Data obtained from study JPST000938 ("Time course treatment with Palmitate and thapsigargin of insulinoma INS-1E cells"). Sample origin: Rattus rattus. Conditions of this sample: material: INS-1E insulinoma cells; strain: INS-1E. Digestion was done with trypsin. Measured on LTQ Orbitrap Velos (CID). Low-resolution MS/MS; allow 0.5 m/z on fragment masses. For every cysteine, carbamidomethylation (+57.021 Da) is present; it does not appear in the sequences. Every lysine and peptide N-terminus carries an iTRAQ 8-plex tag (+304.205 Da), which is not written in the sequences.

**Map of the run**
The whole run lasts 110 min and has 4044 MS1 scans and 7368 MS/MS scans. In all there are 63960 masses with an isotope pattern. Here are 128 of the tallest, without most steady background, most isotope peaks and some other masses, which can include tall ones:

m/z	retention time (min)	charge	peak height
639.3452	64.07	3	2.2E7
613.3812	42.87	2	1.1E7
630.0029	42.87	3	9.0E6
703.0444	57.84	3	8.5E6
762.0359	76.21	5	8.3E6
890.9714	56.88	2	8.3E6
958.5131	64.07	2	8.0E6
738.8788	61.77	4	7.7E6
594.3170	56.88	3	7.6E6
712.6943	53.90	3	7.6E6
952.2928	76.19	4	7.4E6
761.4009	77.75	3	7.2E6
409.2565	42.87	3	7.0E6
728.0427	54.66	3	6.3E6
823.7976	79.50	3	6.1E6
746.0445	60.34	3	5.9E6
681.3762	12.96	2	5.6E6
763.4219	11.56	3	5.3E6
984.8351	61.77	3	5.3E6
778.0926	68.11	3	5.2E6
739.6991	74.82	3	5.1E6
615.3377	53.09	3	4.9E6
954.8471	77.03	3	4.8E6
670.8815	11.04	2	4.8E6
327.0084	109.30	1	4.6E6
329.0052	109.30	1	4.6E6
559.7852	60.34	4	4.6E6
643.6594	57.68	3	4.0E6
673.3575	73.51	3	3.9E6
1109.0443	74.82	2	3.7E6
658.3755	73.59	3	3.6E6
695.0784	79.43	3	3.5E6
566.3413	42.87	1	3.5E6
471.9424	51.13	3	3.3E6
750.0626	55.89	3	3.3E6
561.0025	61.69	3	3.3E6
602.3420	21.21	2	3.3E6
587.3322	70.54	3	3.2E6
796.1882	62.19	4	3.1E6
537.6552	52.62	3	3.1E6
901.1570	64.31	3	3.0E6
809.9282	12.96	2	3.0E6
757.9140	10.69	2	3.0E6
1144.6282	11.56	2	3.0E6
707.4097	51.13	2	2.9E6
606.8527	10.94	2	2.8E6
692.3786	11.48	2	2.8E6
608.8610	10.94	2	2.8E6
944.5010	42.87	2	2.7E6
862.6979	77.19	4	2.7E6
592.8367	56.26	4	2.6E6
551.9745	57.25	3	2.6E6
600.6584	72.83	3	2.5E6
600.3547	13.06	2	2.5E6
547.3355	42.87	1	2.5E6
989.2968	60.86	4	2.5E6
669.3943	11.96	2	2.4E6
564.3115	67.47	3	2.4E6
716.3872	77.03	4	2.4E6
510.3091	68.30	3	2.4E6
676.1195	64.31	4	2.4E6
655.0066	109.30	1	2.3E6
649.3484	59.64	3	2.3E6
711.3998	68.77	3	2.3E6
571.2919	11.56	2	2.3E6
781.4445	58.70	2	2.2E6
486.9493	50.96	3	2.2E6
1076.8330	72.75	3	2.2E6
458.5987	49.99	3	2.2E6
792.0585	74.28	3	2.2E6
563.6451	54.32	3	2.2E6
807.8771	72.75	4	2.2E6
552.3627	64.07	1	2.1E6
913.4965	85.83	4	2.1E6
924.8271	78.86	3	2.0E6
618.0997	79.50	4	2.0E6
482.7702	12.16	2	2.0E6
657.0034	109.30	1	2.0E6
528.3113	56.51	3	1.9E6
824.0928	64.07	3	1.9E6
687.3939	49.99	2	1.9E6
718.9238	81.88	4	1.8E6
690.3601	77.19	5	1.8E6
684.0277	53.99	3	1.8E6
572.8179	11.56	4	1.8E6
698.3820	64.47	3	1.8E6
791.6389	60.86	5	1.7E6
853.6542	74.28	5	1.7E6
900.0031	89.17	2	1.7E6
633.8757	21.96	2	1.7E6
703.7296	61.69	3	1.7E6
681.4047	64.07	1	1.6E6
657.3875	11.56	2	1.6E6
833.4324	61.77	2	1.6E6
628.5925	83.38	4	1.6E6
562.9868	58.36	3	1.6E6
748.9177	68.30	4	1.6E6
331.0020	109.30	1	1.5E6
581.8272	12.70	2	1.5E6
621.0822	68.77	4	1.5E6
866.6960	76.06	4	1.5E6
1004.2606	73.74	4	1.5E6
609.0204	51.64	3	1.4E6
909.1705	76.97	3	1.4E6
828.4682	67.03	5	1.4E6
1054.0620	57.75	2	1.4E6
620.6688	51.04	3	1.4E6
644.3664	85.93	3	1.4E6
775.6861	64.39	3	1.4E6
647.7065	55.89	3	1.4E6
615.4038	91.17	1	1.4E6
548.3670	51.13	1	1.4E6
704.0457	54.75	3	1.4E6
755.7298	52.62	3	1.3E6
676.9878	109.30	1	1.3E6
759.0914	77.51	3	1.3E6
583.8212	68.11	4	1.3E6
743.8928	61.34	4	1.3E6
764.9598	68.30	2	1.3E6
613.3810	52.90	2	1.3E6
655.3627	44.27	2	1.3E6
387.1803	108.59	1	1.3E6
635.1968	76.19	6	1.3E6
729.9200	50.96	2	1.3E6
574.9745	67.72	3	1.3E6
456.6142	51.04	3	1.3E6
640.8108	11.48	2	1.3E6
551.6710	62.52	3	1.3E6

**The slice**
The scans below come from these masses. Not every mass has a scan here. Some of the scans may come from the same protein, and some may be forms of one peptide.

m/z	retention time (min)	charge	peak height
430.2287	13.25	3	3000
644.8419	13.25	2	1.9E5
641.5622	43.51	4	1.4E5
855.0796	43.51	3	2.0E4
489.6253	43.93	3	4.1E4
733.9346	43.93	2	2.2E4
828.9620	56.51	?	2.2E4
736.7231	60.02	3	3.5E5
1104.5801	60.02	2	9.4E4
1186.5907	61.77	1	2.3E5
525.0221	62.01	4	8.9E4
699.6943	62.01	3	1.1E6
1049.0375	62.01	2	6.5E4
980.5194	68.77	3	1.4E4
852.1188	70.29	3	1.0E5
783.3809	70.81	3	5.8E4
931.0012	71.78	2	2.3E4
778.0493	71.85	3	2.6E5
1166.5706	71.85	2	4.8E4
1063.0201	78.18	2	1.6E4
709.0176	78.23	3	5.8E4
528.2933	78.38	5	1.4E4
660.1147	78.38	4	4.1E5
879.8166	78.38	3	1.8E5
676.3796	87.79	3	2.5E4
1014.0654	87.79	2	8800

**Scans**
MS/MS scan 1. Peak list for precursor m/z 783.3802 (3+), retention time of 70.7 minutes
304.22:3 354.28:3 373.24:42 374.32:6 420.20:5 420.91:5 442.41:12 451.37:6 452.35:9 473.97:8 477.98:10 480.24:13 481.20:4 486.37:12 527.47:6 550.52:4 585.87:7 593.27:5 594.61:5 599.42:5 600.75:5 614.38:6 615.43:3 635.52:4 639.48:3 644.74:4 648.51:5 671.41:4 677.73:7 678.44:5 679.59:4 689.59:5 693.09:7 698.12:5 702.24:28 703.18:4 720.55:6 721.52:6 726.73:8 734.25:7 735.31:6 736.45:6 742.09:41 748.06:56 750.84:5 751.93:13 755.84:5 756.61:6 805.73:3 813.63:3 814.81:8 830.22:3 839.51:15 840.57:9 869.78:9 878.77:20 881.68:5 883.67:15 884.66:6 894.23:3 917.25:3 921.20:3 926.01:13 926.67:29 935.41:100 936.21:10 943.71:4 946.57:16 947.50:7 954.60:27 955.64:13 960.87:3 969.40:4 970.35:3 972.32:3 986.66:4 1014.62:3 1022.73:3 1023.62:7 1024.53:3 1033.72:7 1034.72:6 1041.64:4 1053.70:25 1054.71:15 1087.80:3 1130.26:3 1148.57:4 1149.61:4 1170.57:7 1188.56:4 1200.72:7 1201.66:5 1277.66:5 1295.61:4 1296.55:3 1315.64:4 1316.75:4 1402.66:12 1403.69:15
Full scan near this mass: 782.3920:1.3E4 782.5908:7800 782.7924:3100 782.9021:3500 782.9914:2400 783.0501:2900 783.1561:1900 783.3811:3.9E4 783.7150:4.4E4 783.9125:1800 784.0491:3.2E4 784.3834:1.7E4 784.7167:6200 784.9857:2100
Ranked matches: no confident match

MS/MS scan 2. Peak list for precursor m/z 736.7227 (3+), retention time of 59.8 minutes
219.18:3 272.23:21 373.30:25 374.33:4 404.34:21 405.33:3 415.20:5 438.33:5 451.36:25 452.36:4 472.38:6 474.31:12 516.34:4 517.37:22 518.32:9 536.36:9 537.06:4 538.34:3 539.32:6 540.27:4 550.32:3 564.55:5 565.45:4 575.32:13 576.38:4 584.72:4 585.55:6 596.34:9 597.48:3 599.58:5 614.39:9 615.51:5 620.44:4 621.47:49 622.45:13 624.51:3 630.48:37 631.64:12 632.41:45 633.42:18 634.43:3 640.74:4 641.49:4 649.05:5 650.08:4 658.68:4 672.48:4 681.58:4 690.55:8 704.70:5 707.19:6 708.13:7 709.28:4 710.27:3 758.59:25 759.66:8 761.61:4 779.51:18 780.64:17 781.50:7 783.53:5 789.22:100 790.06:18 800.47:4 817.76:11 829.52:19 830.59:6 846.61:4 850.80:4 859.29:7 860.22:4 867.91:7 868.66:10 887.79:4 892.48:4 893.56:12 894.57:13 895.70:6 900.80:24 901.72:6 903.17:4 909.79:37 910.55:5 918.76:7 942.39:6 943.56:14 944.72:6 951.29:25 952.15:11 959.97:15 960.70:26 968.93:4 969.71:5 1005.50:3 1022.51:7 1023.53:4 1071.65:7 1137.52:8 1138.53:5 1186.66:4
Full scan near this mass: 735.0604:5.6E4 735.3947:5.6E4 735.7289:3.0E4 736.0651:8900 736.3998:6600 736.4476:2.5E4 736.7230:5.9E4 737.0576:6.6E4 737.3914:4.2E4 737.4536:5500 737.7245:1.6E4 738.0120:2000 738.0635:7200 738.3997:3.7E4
Ranked matches:
#1 VLIQANQDENFGTTTPR (99%)
Interpreted peaks:
* 272.23 = y2
* 373.30 = y3
* 374.33 = y3 M+1
* 404.34 = b1
* 405.33 = b1 M+1
* 474.31 = y4
* 517.37 = b2
* 518.32 = b2 M+1
* 536.36 = b7++
* 575.32 = y5
* 576.38 = y5 M+1
* 614.39 = y6-H2O
* 630.48 = b3
* 631.64 = b3 M+1
* 632.41 = y6
* 690.55 = y12++
* 758.59 = b4
* 759.66 = b4 M+1
* 779.51 = y7
* 789.22 = b11++
* 817.76 = b12++
* 829.52 = b5
* 830.59 = b5 M+1
* 846.61 = y15++
* 893.56 = y8
* 903.17 = y16++
* 909.79 = b14-H2O++
* 943.56 = b6
* 944.72 = b6 M+1
* 959.97 = b15-H2O++
* 1022.51 = y9
* 1023.53 = y9 M+1
* 1071.65 = b7
* 1137.52 = y10
* 1138.53 = y10 M+1
* 1186.66 = b8

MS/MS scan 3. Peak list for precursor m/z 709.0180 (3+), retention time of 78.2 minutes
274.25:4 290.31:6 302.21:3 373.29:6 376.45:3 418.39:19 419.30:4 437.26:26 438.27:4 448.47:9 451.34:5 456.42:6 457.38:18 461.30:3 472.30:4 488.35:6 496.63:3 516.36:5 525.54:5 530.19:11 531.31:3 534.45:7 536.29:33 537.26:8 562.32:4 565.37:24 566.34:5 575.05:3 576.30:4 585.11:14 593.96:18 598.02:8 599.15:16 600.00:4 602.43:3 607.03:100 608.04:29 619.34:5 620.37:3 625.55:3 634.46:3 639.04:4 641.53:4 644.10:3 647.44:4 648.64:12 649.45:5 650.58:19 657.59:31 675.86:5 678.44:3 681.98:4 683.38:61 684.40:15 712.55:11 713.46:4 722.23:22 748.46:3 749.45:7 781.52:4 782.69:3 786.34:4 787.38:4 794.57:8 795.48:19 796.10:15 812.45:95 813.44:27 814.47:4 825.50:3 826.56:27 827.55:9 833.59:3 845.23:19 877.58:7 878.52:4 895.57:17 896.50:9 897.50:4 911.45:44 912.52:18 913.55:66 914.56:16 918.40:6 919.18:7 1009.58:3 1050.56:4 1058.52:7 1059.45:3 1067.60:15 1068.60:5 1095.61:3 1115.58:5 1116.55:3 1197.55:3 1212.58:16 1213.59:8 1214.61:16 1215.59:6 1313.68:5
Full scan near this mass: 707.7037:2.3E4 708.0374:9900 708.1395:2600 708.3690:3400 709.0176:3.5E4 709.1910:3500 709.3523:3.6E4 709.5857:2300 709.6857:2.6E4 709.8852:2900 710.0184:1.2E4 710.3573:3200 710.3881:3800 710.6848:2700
Ranked matches:
#1 LM(+15.99)FNSPGFVEFVM(+15.99)DR (99%)
Interpreted peaks:
* 290.31 = y2
* 418.39 = b1
* 437.26 = y3
* 438.27 = y3 M+1
* 456.42 = y7++
* 457.38 = b5++
* 530.19 = y8++
* 536.29 = y4
* 537.26 = y4 M+1
* 565.37 = b2
* 566.34 = b2 M+1
* 599.15 = b8-H2O++
* 607.03 = y10++
* 648.64 = b9-H2O++
* 650.58 = y11++
* 657.59 = b9++
* 683.38 = y5
* 684.40 = y5 M+1
* 712.55 = b3
* 713.46 = b3 M+1
* 722.23 = b10++
* 795.48 = b11++ or y6-NH3
* 812.45 = y6
* 813.44 = y6 M+1
* 826.56 = b4
* 827.55 = b4 M+1
* 845.23 = b12++
* 895.57 = b5-H2O
* 911.45 = y7
* 912.52 = y7 M+1
* 913.55 = b5
* 914.56 = b5 M+1
* 1058.52 = y8
* 1059.45 = y8 M+1
* 1067.60 = b7
* 1068.60 = b7 M+1
* 1115.58 = y9
* 1116.55 = y9 M+1
* 1212.58 = y10
* 1213.59 = y10 M+1
* 1214.61 = b8
* 1215.59 = b8 M+1
* 1313.68 = b9

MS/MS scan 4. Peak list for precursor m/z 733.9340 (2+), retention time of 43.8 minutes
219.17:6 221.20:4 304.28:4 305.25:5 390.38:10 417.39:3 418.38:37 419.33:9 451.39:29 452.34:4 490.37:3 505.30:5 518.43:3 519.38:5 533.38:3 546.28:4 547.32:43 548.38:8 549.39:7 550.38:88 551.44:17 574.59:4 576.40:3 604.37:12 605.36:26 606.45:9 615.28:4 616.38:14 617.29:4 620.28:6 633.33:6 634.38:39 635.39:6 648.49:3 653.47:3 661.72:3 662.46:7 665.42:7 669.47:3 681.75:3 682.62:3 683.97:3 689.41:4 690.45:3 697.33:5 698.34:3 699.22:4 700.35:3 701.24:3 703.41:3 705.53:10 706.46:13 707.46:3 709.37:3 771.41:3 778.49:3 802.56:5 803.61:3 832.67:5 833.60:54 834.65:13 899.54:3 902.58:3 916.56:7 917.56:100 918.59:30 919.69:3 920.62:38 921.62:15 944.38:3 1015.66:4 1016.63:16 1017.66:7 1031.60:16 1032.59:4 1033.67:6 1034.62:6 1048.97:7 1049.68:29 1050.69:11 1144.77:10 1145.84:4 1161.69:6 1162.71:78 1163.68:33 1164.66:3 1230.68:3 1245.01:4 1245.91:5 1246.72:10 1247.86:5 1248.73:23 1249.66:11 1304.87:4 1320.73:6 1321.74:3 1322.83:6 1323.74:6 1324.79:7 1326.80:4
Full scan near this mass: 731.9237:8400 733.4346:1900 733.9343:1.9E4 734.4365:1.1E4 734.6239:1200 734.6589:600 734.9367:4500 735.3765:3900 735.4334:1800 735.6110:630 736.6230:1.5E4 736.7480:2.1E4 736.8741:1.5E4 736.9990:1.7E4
Ranked matches:
#1 LESPADVK (98%)
Interpreted peaks:
* 390.38 = a1
* 418.38 = b1
* 419.33 = b1 M+1
* 451.39 = y1
* 452.34 = y1 M+1
* 519.38 = a2
* 533.38 = y2-NH3
* 547.32 = b2
* 548.38 = b2 M+1
* 550.38 = y2
* 551.44 = y2 M+1
* 616.38 = b3-H2O
* 617.29 = b3-H2O M+1
* 634.38 = b3
* 635.39 = b3 M+1
* 648.49 = y3-NH3
* 665.42 = y3
* 802.56 = b5
* 803.61 = b5 M+1
* 833.60 = y5
* 834.65 = y5 M+1
* 899.54 = b6-H2O
* 902.58 = y6-H2O
* 917.56 = b6
* 918.59 = b6 M+1
* 920.62 = y6
* 921.62 = y6 M+1
* 1016.63 = b7
* 1017.66 = b7 M+1
* 1031.60 = y7-H2O
* 1049.68 = y7
* 1050.69 = y7 M+1

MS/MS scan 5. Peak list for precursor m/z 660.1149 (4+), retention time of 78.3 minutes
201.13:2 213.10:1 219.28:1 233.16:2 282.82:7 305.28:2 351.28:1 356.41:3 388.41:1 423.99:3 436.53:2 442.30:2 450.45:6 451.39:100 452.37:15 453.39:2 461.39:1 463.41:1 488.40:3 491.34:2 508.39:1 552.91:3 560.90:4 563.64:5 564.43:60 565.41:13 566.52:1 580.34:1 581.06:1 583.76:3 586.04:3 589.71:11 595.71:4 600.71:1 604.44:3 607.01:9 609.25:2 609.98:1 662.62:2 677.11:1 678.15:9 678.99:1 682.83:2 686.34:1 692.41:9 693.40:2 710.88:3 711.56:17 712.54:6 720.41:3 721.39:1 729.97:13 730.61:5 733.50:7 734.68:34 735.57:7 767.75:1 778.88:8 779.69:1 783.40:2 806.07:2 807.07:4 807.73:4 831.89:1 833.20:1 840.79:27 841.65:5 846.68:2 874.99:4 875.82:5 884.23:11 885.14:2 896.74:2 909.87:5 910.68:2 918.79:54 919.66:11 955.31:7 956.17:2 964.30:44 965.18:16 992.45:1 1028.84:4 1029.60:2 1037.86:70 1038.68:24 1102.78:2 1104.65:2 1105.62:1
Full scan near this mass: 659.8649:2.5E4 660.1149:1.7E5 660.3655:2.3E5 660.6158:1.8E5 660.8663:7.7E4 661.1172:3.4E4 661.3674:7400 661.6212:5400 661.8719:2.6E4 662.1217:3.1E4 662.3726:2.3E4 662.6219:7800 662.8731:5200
Ranked matches:
#1 SVIELEELHLPDSCFLK (99%)
Interpreted peaks:
* 282.82 = y2++
* 356.41 = y3++
* 451.39 = y1
* 452.37 = y1 M+1
* 491.34 = b2
* 564.43 = y2
* 565.41 = y2 M+1
* 586.04 = y7++
* 604.44 = b3
* 678.15 = b9++
* 711.56 = y3
* 712.54 = y3 M+1
* 733.50 = b4
* 734.68 = b10++
* 840.79 = b12++
* 884.23 = b13++
* 964.30 = b14++
* 1037.86 = b15++

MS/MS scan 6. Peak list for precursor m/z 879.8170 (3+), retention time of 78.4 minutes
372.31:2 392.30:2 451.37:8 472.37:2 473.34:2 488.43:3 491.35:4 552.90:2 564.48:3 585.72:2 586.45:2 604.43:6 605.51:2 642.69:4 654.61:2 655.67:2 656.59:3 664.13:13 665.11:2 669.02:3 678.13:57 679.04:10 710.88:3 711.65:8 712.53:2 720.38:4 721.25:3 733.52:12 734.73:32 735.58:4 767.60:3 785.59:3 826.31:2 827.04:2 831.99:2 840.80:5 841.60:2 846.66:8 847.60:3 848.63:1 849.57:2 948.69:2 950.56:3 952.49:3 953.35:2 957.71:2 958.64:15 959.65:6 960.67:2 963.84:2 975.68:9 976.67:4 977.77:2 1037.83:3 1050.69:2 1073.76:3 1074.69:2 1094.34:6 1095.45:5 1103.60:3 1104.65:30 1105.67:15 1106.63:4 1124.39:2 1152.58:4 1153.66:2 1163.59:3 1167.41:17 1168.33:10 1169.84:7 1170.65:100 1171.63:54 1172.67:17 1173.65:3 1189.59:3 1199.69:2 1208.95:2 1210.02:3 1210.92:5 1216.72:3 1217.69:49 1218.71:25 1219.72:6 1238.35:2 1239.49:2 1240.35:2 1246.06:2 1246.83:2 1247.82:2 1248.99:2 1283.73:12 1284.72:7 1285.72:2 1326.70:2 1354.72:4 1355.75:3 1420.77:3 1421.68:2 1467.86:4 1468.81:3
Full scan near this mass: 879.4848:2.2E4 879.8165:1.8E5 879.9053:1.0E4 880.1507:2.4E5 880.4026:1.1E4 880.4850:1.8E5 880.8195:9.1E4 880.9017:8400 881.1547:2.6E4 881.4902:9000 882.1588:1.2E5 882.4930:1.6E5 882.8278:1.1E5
The same neutral mass as scan 5, in a different charge state and at about the same time. The peaks in common include scan 5's b2, b3, b4, b9++, b10++, y1, y2 and y3.
Ranked matches:
#1 SVIELEELHLPDSCFLK (99%)
Interpreted peaks:
* 392.30 = b1
* 451.37 = y1
* 491.35 = b2
* 564.48 = y2
* 586.45 = b3-H2O
* 604.43 = b3
* 605.51 = b3 M+1
* 678.13 = b9++
* 710.88 = y9++
* 711.65 = y3
* 712.53 = y3 M+1
* 733.52 = b4
* 734.73 = b10++
* 767.60 = y10++
* 846.66 = b5
* 847.60 = b5 M+1
* 958.64 = y5
* 959.65 = y5 M+1
* 975.68 = b6
* 976.67 = b6 M+1
* 1073.76 = y6
* 1074.69 = y6 M+1
* 1104.65 = b7
* 1105.67 = b7 M+1
* 1170.65 = y7
* 1171.63 = y7 M+1
* 1199.69 = b8-H2O
* 1217.69 = b8
* 1218.71 = b8 M+1
* 1283.73 = y8
* 1284.72 = y8 M+1
* 1354.72 = b9
* 1355.75 = b9 M+1
* 1420.77 = y9
* 1421.68 = y9 M+1
* 1467.86 = b10
* 1468.81 = b10 M+1

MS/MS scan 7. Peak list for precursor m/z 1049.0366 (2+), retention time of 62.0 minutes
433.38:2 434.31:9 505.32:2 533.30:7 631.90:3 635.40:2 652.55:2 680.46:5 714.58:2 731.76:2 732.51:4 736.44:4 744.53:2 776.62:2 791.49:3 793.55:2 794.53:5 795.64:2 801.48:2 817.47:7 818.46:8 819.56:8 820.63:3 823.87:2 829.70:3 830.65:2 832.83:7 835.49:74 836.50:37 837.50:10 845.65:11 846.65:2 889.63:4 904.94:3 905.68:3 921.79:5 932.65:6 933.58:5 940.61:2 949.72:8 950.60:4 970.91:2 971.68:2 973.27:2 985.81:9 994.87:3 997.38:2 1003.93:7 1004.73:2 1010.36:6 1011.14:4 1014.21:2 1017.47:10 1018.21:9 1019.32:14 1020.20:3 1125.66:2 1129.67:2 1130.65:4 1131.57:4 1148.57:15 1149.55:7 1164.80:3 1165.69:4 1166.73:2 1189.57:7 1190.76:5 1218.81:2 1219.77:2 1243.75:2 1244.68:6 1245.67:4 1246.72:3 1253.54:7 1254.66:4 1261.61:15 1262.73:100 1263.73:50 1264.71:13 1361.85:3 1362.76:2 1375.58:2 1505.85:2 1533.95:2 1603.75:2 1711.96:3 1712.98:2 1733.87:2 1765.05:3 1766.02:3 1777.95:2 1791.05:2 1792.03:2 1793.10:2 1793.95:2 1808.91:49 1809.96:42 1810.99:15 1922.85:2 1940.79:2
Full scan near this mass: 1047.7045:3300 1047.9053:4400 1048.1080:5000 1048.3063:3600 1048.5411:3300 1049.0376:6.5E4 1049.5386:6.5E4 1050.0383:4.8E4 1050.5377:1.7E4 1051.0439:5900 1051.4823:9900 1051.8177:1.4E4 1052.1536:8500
Ranked matches:
#1 EVFRLPTDVTACDNR (99%)
Interpreted peaks:
* 434.31 = b1
* 505.32 = a2
* 533.30 = b2
* 635.40 = y5
* 680.46 = b3
* 736.44 = y6
* 817.47 = y7-H2O
* 835.49 = y7
* 932.65 = b5-NH3
* 949.72 = b5
* 950.60 = b5 M+1
* 1129.67 = b7-H2O
* 1131.57 = y10-NH3
* 1148.57 = y10
* 1149.55 = y10 M+1
* 1261.61 = y11
* 1262.73 = b8
* 1263.73 = b8 M+1
* 1361.85 = b9
* 1362.76 = b9 M+1
* 1533.95 = b11
* 1808.91 = b13
* 1809.96 = b13 M+1

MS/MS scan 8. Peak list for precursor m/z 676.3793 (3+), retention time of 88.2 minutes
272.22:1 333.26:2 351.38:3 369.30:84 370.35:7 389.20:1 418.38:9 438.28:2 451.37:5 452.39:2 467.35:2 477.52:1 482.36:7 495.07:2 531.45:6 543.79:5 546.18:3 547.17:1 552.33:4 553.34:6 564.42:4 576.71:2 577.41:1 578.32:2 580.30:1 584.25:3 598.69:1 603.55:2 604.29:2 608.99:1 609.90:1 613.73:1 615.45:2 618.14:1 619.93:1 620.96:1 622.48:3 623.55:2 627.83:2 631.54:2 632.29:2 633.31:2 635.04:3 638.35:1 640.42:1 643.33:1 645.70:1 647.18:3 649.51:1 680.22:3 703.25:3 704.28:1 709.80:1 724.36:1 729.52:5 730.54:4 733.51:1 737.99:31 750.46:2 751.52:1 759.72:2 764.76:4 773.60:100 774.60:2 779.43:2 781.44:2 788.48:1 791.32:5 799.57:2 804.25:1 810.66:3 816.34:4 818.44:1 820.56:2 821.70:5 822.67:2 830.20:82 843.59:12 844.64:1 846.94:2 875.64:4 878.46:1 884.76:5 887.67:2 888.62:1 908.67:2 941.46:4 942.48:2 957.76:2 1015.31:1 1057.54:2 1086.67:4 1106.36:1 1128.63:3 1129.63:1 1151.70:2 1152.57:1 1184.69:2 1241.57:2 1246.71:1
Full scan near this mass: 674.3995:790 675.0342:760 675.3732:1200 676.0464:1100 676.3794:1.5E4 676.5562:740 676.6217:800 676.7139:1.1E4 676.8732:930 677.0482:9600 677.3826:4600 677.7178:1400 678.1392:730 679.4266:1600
Ranked matches:
#1 IIQALNECLDALPPR (99%)
Interpreted peaks:
* 369.30 = y3
* 370.35 = y3 M+1
* 418.38 = b1
* 482.36 = y4
* 531.45 = b2
* 553.34 = y5
* 737.99 = b10++
* 773.60 = b11++
* 830.20 = b12++
* 843.59 = b5
* 844.64 = b5 M+1
* 941.46 = y8
* 942.48 = y8 M+1
* 957.76 = b6
* 1086.67 = b7

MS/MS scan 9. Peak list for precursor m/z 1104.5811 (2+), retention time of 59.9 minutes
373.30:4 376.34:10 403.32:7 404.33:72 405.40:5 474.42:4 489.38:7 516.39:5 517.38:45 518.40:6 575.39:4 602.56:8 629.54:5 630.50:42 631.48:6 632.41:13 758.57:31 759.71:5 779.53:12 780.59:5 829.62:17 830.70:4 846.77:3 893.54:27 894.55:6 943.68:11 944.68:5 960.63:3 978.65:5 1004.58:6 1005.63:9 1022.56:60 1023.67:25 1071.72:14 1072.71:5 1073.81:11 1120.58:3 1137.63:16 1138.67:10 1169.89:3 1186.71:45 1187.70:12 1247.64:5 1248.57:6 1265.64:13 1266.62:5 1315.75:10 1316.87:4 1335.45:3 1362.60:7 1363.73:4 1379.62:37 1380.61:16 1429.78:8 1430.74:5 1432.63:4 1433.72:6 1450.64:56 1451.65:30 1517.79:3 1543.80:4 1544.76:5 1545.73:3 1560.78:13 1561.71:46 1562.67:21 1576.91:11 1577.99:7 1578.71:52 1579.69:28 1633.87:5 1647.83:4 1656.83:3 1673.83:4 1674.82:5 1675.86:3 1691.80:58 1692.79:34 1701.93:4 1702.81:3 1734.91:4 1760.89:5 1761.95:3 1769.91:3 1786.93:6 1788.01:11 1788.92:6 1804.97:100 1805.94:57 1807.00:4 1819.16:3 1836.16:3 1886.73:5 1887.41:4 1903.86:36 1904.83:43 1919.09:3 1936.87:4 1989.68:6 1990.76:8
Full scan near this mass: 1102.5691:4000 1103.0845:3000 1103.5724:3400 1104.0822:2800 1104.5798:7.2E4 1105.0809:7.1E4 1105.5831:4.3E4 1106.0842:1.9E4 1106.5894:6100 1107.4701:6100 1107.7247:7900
The same neutral mass as scan 2, in a different charge state and at about the same time. Recurring here: scan 2's y3, y4, y5, y6, y7, y8, y9 and y10.
Ranked matches:
#1 VLIQANQDENFGTTTPR (99%)
Interpreted peaks:
* 373.30 = y3
* 376.34 = a1
* 404.33 = b1
* 405.40 = b1 M+1
* 474.42 = y4
* 489.38 = a2
* 517.38 = b2
* 518.40 = b2 M+1
* 575.39 = y5
* 602.56 = a3
* 630.50 = b3
* 631.48 = b3 M+1
* 632.41 = y6
* 758.57 = b4
* 759.71 = b4 M+1
* 779.53 = y7
* 780.59 = y7 M+1
* 829.62 = b5
* 830.70 = b5 M+1
* 893.54 = y8
* 894.55 = y8 M+1
* 943.68 = b6
* 944.68 = b6 M+1
* 1004.58 = y9-H2O
* 1022.56 = y9
* 1023.67 = y9 M+1
* 1071.72 = b7
* 1072.71 = b7 M+1
* 1120.58 = y10-NH3
* 1137.63 = y10
* 1138.67 = y10 M+1
* 1186.71 = b8
* 1187.70 = b8 M+1
* 1247.64 = y11-H2O
* 1248.57 = y11-NH3
* 1265.64 = y11
* 1266.62 = y11 M+1
* 1315.75 = b9
* 1316.87 = b9 M+1
* 1362.60 = y12-NH3
* 1363.73 = y12-NH3 M+1
* 1379.62 = y12
* 1380.61 = y12 M+1
* 1429.78 = b10
* 1430.74 = b10 M+1
* 1432.63 = y13-H2O
* 1433.72 = y13-NH3
* 1450.64 = y13
* 1451.65 = y13 M+1
* 1560.78 = y14-H2O
* 1561.71 = y14-NH3
* 1562.67 = y14-NH3 M+1
* 1576.91 = b11
* 1577.99 = b11 M+1
* 1578.71 = y14
* 1579.69 = y14 M+1
* 1633.87 = b12
* 1673.83 = y15-H2O
* 1691.80 = y15
* 1692.79 = y15 M+1
* 1734.91 = b13
* 1786.93 = y16-H2O
* 1804.97 = y16
* 1805.94 = y16 M+1
* 1919.09 = b15-H2O

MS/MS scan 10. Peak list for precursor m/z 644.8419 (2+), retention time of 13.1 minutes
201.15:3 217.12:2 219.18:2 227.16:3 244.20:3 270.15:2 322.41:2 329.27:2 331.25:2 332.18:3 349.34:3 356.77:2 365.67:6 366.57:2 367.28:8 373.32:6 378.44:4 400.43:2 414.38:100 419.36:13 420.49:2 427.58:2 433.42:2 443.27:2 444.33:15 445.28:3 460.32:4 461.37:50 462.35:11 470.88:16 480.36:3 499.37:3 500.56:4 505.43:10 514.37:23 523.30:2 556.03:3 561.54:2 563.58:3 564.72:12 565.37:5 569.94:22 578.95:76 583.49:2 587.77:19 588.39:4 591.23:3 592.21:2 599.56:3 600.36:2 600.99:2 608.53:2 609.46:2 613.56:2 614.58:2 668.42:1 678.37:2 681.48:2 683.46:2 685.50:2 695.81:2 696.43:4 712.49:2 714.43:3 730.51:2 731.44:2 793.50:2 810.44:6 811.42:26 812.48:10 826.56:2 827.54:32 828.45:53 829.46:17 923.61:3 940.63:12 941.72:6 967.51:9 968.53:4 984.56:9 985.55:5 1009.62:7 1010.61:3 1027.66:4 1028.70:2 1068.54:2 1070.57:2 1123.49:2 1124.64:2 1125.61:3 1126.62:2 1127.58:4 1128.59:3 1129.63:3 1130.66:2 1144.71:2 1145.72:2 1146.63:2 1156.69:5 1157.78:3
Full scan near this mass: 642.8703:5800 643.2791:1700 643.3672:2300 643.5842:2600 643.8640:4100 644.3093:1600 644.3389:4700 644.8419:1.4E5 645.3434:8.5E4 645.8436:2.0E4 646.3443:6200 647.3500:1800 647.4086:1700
Ranked matches:
#1 RPPGDISEN (99%)
Interpreted peaks:
* 244.20 = y2-H2O
* 332.18 = y3-NH3
* 349.34 = y3
* 414.38 = b5++
* 433.42 = a1
* 444.33 = y4-H2O
* 461.37 = b1
* 470.88 = b6++
* 505.43 = b7-H2O++
* 514.37 = b7++
* 569.94 = b8-H2O++
* 578.95 = b8++
* 712.49 = b4
* 714.43 = y7-NH3
* 731.44 = y7
* 811.42 = y8-NH3
* 812.48 = y8-NH3 M+1
* 827.54 = b5
* 828.45 = y8
* 829.46 = y8 M+1
* 923.61 = b6-NH3
* 940.63 = b6
* 941.72 = b6 M+1
* 1009.62 = b7-H2O
* 1027.66 = b7
* 1028.70 = b7 M+1
* 1156.69 = b8
* 1157.78 = b8 M+1

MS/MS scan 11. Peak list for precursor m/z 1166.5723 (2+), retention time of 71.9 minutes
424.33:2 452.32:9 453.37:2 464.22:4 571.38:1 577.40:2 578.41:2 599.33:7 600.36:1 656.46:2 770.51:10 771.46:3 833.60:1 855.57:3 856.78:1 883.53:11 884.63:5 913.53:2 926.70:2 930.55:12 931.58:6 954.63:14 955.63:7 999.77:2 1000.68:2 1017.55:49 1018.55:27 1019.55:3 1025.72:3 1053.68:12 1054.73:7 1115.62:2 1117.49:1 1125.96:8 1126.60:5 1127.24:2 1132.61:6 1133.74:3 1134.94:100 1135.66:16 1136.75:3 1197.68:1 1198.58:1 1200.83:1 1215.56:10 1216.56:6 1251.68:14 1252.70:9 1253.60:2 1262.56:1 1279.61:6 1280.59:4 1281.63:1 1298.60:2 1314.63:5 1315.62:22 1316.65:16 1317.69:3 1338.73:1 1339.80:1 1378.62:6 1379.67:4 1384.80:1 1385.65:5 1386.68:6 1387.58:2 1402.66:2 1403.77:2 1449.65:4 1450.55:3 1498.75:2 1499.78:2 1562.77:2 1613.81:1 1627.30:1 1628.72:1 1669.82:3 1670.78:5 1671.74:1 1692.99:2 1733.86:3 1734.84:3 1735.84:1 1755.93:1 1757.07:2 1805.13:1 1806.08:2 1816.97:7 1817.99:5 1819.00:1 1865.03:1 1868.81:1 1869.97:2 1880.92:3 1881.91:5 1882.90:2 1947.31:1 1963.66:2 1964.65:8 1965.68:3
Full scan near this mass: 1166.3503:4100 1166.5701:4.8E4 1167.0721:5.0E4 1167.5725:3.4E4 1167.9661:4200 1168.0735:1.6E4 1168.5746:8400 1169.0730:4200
Ranked matches:
#1 FFGNLAVM(+15.99)DSPQQICER (99%)
Interpreted peaks:
* 452.32 = b1
* 453.37 = b1 M+1
* 464.22 = y3
* 577.40 = y4
* 599.33 = b2
* 600.36 = b2 M+1
* 656.46 = b3
* 770.51 = b4
* 771.46 = b4 M+1
* 855.57 = a5
* 883.53 = b5
* 884.63 = b5 M+1
* 930.55 = y7
* 931.58 = y7 M+1
* 954.63 = b6
* 955.63 = b6 M+1
* 1017.55 = y8
* 1018.55 = y8 M+1
* 1025.72 = a7
* 1053.68 = b7
* 1054.73 = b7 M+1
* 1132.61 = y9
* 1133.74 = y9 M+1
* 1279.61 = y10
* 1280.59 = y10 M+1
* 1315.62 = b9
* 1316.65 = b9 M+1
* 1378.62 = y11
* 1379.67 = y11 M+1
* 1385.65 = b10-NH3
* 1402.66 = b10
* 1403.77 = b10 M+1
* 1449.65 = y12
* 1450.55 = y12 M+1
* 1733.86 = y15
* 1734.84 = y15 M+1
* 1755.93 = b13
* 1757.07 = b13 M+1
* 1880.92 = y16

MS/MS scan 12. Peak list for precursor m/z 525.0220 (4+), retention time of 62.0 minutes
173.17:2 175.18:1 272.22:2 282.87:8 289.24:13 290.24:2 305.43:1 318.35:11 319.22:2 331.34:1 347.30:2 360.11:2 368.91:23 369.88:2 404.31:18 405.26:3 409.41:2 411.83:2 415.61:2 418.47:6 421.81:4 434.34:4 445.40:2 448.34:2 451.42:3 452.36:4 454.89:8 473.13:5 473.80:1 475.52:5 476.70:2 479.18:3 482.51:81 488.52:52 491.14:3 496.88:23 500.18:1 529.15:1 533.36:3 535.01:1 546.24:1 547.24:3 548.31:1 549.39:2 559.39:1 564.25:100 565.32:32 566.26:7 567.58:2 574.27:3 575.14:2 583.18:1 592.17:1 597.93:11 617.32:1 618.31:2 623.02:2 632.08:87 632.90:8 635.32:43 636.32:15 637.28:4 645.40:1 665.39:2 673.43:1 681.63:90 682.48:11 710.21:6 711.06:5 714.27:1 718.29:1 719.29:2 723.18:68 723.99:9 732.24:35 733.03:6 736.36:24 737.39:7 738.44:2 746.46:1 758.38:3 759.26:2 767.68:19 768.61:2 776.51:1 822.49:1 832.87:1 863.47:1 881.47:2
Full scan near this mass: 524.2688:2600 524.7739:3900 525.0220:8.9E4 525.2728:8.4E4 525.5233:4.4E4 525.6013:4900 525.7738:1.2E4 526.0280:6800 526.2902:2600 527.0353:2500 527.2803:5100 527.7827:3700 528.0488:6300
Same neutral mass as scan 7, at another charge and at about the same time. Recurring here: that scan's b1, b2, y5 and y6.
Ranked matches:
#1 EVFRLPTDVTACDNR (99%)
Interpreted peaks:
* 272.22 = y2-NH3
* 282.87 = y4++
* 289.24 = y2
* 318.35 = y5++
* 368.91 = y6++
* 404.31 = y3
* 405.26 = y3 M+1
* 418.47 = y7++
* 434.34 = b1
* 533.36 = b2
* 547.24 = y4-NH3
* 548.31 = y4-NH3 M+1
* 564.25 = y4
* 565.32 = y4 M+1
* 632.08 = b8++
* 635.32 = y5
* 636.32 = y5 M+1
* 681.63 = b9++
* 723.18 = b10-H2O++
* 732.24 = b10++
* 736.36 = y6
* 737.39 = y6 M+1
* 767.68 = b11++

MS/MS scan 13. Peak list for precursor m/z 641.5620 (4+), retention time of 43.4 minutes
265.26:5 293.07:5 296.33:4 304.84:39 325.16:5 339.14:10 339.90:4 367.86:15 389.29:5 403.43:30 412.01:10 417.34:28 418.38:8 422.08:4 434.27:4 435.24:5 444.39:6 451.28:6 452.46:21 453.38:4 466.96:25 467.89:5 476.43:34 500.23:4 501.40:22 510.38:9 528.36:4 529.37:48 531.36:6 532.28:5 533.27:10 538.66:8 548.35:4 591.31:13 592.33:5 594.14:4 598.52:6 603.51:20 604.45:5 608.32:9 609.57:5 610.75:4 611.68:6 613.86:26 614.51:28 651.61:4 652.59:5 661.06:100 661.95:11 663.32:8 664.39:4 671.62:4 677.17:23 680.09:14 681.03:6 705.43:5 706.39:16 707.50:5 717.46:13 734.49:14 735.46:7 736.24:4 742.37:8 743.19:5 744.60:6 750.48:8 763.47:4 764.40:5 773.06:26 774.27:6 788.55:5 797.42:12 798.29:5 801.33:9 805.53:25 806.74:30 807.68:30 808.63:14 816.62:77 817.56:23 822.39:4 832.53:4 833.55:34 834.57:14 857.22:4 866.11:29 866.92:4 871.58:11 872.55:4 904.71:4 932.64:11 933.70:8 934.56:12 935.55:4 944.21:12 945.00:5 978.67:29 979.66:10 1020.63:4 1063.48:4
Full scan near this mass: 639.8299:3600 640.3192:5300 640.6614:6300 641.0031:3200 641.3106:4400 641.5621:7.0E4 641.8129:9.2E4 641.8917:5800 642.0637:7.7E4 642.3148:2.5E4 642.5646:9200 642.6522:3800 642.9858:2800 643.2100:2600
Ranked matches:
#1 RSEGVVSGEDYEEVDRYNR (99%)
Interpreted peaks:
* 304.84 = y4++
* 367.86 = b4++
* 412.01 = y6++
* 417.34 = b5++
* 452.46 = y3
* 453.38 = y3 M+1
* 466.96 = b6++
* 476.43 = y7++
* 510.38 = b7++
* 548.35 = b2
* 591.31 = y4-NH3
* 592.33 = y4-NH3 M+1
* 603.51 = b9++
* 608.32 = y4
* 661.06 = b10++
* 680.09 = y10++
* 705.43 = y5-H2O
* 706.39 = y5-NH3 or a4
* 717.46 = b4-NH3
* 734.49 = b4
* 735.46 = b4 M+1
* 742.37 = b11++
* 773.06 = y12++
* 805.53 = y6-NH3 or a5
* 806.74 = b12++
* 816.62 = y13++
* 822.39 = y6
* 833.55 = b5
* 834.57 = b5 M+1
* 866.11 = y14++
* 871.58 = b13++
* 932.64 = b6
* 933.70 = b6 M+1
* 934.56 = y7-NH3
* 935.55 = y7-NH3 M+1
* 944.21 = y16++
* 978.67 = b15++

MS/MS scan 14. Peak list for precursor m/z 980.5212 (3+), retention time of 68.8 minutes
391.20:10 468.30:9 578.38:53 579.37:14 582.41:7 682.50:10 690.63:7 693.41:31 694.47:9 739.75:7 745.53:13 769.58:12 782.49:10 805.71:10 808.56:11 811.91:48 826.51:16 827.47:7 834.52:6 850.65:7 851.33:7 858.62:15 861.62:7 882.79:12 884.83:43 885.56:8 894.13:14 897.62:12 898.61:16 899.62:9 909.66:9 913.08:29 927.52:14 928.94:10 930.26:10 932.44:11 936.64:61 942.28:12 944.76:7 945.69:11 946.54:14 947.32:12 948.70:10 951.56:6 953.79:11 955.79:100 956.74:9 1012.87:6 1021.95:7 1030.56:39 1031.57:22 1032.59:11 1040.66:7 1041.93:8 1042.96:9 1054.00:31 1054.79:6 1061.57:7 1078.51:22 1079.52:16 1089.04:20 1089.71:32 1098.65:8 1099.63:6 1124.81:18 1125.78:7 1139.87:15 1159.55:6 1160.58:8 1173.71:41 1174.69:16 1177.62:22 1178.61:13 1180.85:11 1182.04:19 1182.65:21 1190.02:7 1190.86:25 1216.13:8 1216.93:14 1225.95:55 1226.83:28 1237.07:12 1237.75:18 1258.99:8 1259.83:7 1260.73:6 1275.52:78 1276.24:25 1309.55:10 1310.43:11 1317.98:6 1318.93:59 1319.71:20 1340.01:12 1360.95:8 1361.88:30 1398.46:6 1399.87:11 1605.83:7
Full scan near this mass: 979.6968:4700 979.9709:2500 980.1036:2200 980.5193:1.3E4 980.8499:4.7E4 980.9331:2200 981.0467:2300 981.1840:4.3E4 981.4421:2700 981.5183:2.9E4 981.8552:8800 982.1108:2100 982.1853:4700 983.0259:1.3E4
Ranked matches:
#1 TYLSEGPYYVKPVATTAVEGAD (99%)
Interpreted peaks:
* 391.20 = y4
* 682.50 = b3
* 769.58 = b4
* 834.52 = y9
* 898.61 = b5
* 899.62 = b5 M+1
* 927.52 = a6
* 944.76 = y15++
* 946.54 = b11-H2O++
* 955.79 = b11++
* 1030.56 = y11
* 1031.57 = y11 M+1
* 1054.00 = b13++
* 1089.04 = b14++
* 1139.87 = b15++
* 1190.02 = b16++
* 1225.95 = b17++
* 1275.52 = b18++
* 1340.01 = b19++

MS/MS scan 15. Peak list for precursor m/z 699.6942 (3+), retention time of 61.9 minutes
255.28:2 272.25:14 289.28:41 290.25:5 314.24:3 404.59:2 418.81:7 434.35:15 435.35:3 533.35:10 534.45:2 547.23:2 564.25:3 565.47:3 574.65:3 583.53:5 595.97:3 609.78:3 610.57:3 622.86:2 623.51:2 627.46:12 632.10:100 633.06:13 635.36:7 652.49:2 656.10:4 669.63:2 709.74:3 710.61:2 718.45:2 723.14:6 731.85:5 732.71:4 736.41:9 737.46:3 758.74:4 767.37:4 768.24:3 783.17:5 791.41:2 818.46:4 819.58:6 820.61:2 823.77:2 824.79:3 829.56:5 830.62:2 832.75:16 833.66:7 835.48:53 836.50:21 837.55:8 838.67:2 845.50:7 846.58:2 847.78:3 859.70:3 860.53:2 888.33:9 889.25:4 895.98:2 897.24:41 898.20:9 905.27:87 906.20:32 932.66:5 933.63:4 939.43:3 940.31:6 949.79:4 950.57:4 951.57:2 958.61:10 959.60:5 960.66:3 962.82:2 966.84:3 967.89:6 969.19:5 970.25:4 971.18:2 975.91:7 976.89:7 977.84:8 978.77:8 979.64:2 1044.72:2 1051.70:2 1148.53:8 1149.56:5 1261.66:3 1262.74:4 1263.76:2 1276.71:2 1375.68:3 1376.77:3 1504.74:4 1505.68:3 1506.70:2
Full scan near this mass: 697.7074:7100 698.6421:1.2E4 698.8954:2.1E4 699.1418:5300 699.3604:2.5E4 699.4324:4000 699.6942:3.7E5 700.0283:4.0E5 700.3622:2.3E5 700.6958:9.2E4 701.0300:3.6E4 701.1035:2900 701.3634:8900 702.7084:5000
Same neutral mass as scan 12, at another charge and at about the same time. Shared peaks include that scan's b1, b2, b8++, y2, y4, y5 and y6.
Ranked matches:
#1 EVFRLPTDVTACDNR (99%)
Interpreted peaks:
* 272.25 = y2-NH3
* 289.28 = y2
* 434.35 = b1
* 435.35 = b1 M+1
* 533.35 = b2
* 534.45 = b2 M+1
* 564.25 = y4
* 632.10 = b8++
* 635.36 = y5
* 652.49 = a3
* 736.41 = y6
* 737.46 = y6 M+1
* 819.58 = b4-NH3
* 820.61 = b4-NH3 M+1
* 832.75 = y14++
* 835.48 = y7
* 905.27 = b13++
* 932.66 = b5-NH3
* 933.63 = b5-NH3 M+1
* 949.79 = b5
* 950.57 = y8
* 951.57 = y8 M+1
* 1148.53 = y10
* 1149.56 = y10 M+1
* 1261.66 = y11
* 1262.74 = b8
* 1263.76 = b8 M+1

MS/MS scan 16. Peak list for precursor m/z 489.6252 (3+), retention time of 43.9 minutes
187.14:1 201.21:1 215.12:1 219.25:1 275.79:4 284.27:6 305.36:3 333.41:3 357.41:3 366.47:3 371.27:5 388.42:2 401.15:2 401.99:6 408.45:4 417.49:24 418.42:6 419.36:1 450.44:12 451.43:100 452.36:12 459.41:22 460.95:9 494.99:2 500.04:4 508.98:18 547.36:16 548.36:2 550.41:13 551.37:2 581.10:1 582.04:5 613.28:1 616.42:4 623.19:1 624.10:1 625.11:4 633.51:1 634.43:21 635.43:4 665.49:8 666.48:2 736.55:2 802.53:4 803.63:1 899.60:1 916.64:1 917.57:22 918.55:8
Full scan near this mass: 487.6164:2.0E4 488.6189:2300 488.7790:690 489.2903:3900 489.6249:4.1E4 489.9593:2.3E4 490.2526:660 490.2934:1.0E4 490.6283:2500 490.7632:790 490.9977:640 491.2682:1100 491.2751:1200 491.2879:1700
The same neutral mass as scan 4, at another charge and at about the same time. The peaks in common include scan 4's b2, b3, b5, b6, y1, y2 and y3.
Ranked matches:
#1 LESPADVK (99%)
Interpreted peaks:
* 275.79 = y2++
* 333.41 = y3++
* 357.41 = b4-H2O++
* 366.47 = b4++
* 401.99 = b5++
* 408.45 = y5-H2O++
* 417.49 = y5++
* 450.44 = b6-H2O++
* 451.43 = y1
* 452.36 = y1 M+1
* 459.41 = b6++
* 460.95 = y6++
* 500.04 = b7-H2O++
* 508.98 = b7++
* 547.36 = b2
* 548.36 = b2 M+1
* 550.41 = y2
* 551.37 = y2 M+1
* 616.42 = b3-H2O
* 634.43 = b3
* 635.43 = b3 M+1
* 665.49 = y3
* 666.48 = y3 M+1
* 736.55 = y4
* 802.53 = b5
* 803.63 = b5 M+1
* 917.57 = b6
* 918.55 = b6 M+1

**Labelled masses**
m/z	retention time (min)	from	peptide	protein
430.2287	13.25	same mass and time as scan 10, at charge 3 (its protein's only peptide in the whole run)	RPPGDISEN	Tfam (rests on one peptide)
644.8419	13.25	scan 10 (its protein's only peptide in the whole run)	RPPGDISEN	Tfam (rests on one peptide)
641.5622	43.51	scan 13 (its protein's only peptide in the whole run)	RSEGVVSGEDYEEVDRYNR	Zfp598 (rests on one peptide)
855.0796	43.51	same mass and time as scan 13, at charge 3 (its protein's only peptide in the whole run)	RSEGVVSGEDYEEVDRYNR	Zfp598 (rests on one peptide)
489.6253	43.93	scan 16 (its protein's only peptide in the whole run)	LESPADVK	Nbeal2 (rests on one peptide)
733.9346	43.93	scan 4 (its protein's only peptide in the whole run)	LESPADVK	Nbeal2 (rests on one peptide)
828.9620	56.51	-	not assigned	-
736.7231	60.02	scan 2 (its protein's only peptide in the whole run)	VLIQANQDENFGTTTPR	Nup107 (rests on one peptide)
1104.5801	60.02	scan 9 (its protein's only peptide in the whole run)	VLIQANQDENFGTTTPR	Nup107 (rests on one peptide)
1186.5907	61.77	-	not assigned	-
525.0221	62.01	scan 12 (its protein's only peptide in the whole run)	EVFRLPTDVTACDNR	Nudcd1 (rests on one peptide)
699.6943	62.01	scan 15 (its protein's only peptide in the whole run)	EVFRLPTDVTACDNR	Nudcd1 (rests on one peptide)
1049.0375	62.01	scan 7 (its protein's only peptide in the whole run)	EVFRLPTDVTACDNR	Nudcd1 (rests on one peptide)
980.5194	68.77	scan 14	TYLSEGPYYVKPVATTAVEGAD	Psmd5
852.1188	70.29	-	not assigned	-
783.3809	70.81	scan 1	not assigned	-
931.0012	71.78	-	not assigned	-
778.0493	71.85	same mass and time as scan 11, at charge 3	FFGNLAVM(+15.99)DSPQQICER	Psmd5
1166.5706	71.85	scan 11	FFGNLAVM(+15.99)DSPQQICER	Psmd5
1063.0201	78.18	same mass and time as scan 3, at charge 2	LM(+15.99)FNSPGFVEFVM(+15.99)DR	Psmd5
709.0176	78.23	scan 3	LM(+15.99)FNSPGFVEFVM(+15.99)DR	Psmd5
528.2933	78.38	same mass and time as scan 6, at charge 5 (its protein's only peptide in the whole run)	SVIELEELHLPDSCFLK	Cmss1 (rests on one peptide)
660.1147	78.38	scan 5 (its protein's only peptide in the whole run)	SVIELEELHLPDSCFLK	Cmss1 (rests on one peptide)
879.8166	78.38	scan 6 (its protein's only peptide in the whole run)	SVIELEELHLPDSCFLK	Cmss1 (rests on one peptide)
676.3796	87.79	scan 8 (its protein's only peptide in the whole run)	IIQALNECLDALPPR	Shpk (rests on one peptide)
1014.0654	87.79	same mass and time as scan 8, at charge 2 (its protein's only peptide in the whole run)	IIQALNECLDALPPR	Shpk (rests on one peptide)

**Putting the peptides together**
- Scans 3, 11 and 14: 3 peptides of 26S proteasome non-ATPase regulatory subunit 5 (Psmd5, G3V8G2, Rattus norvegicus). These scans cover residues 276-292, 430-444 and 483-504 of its 504 residues.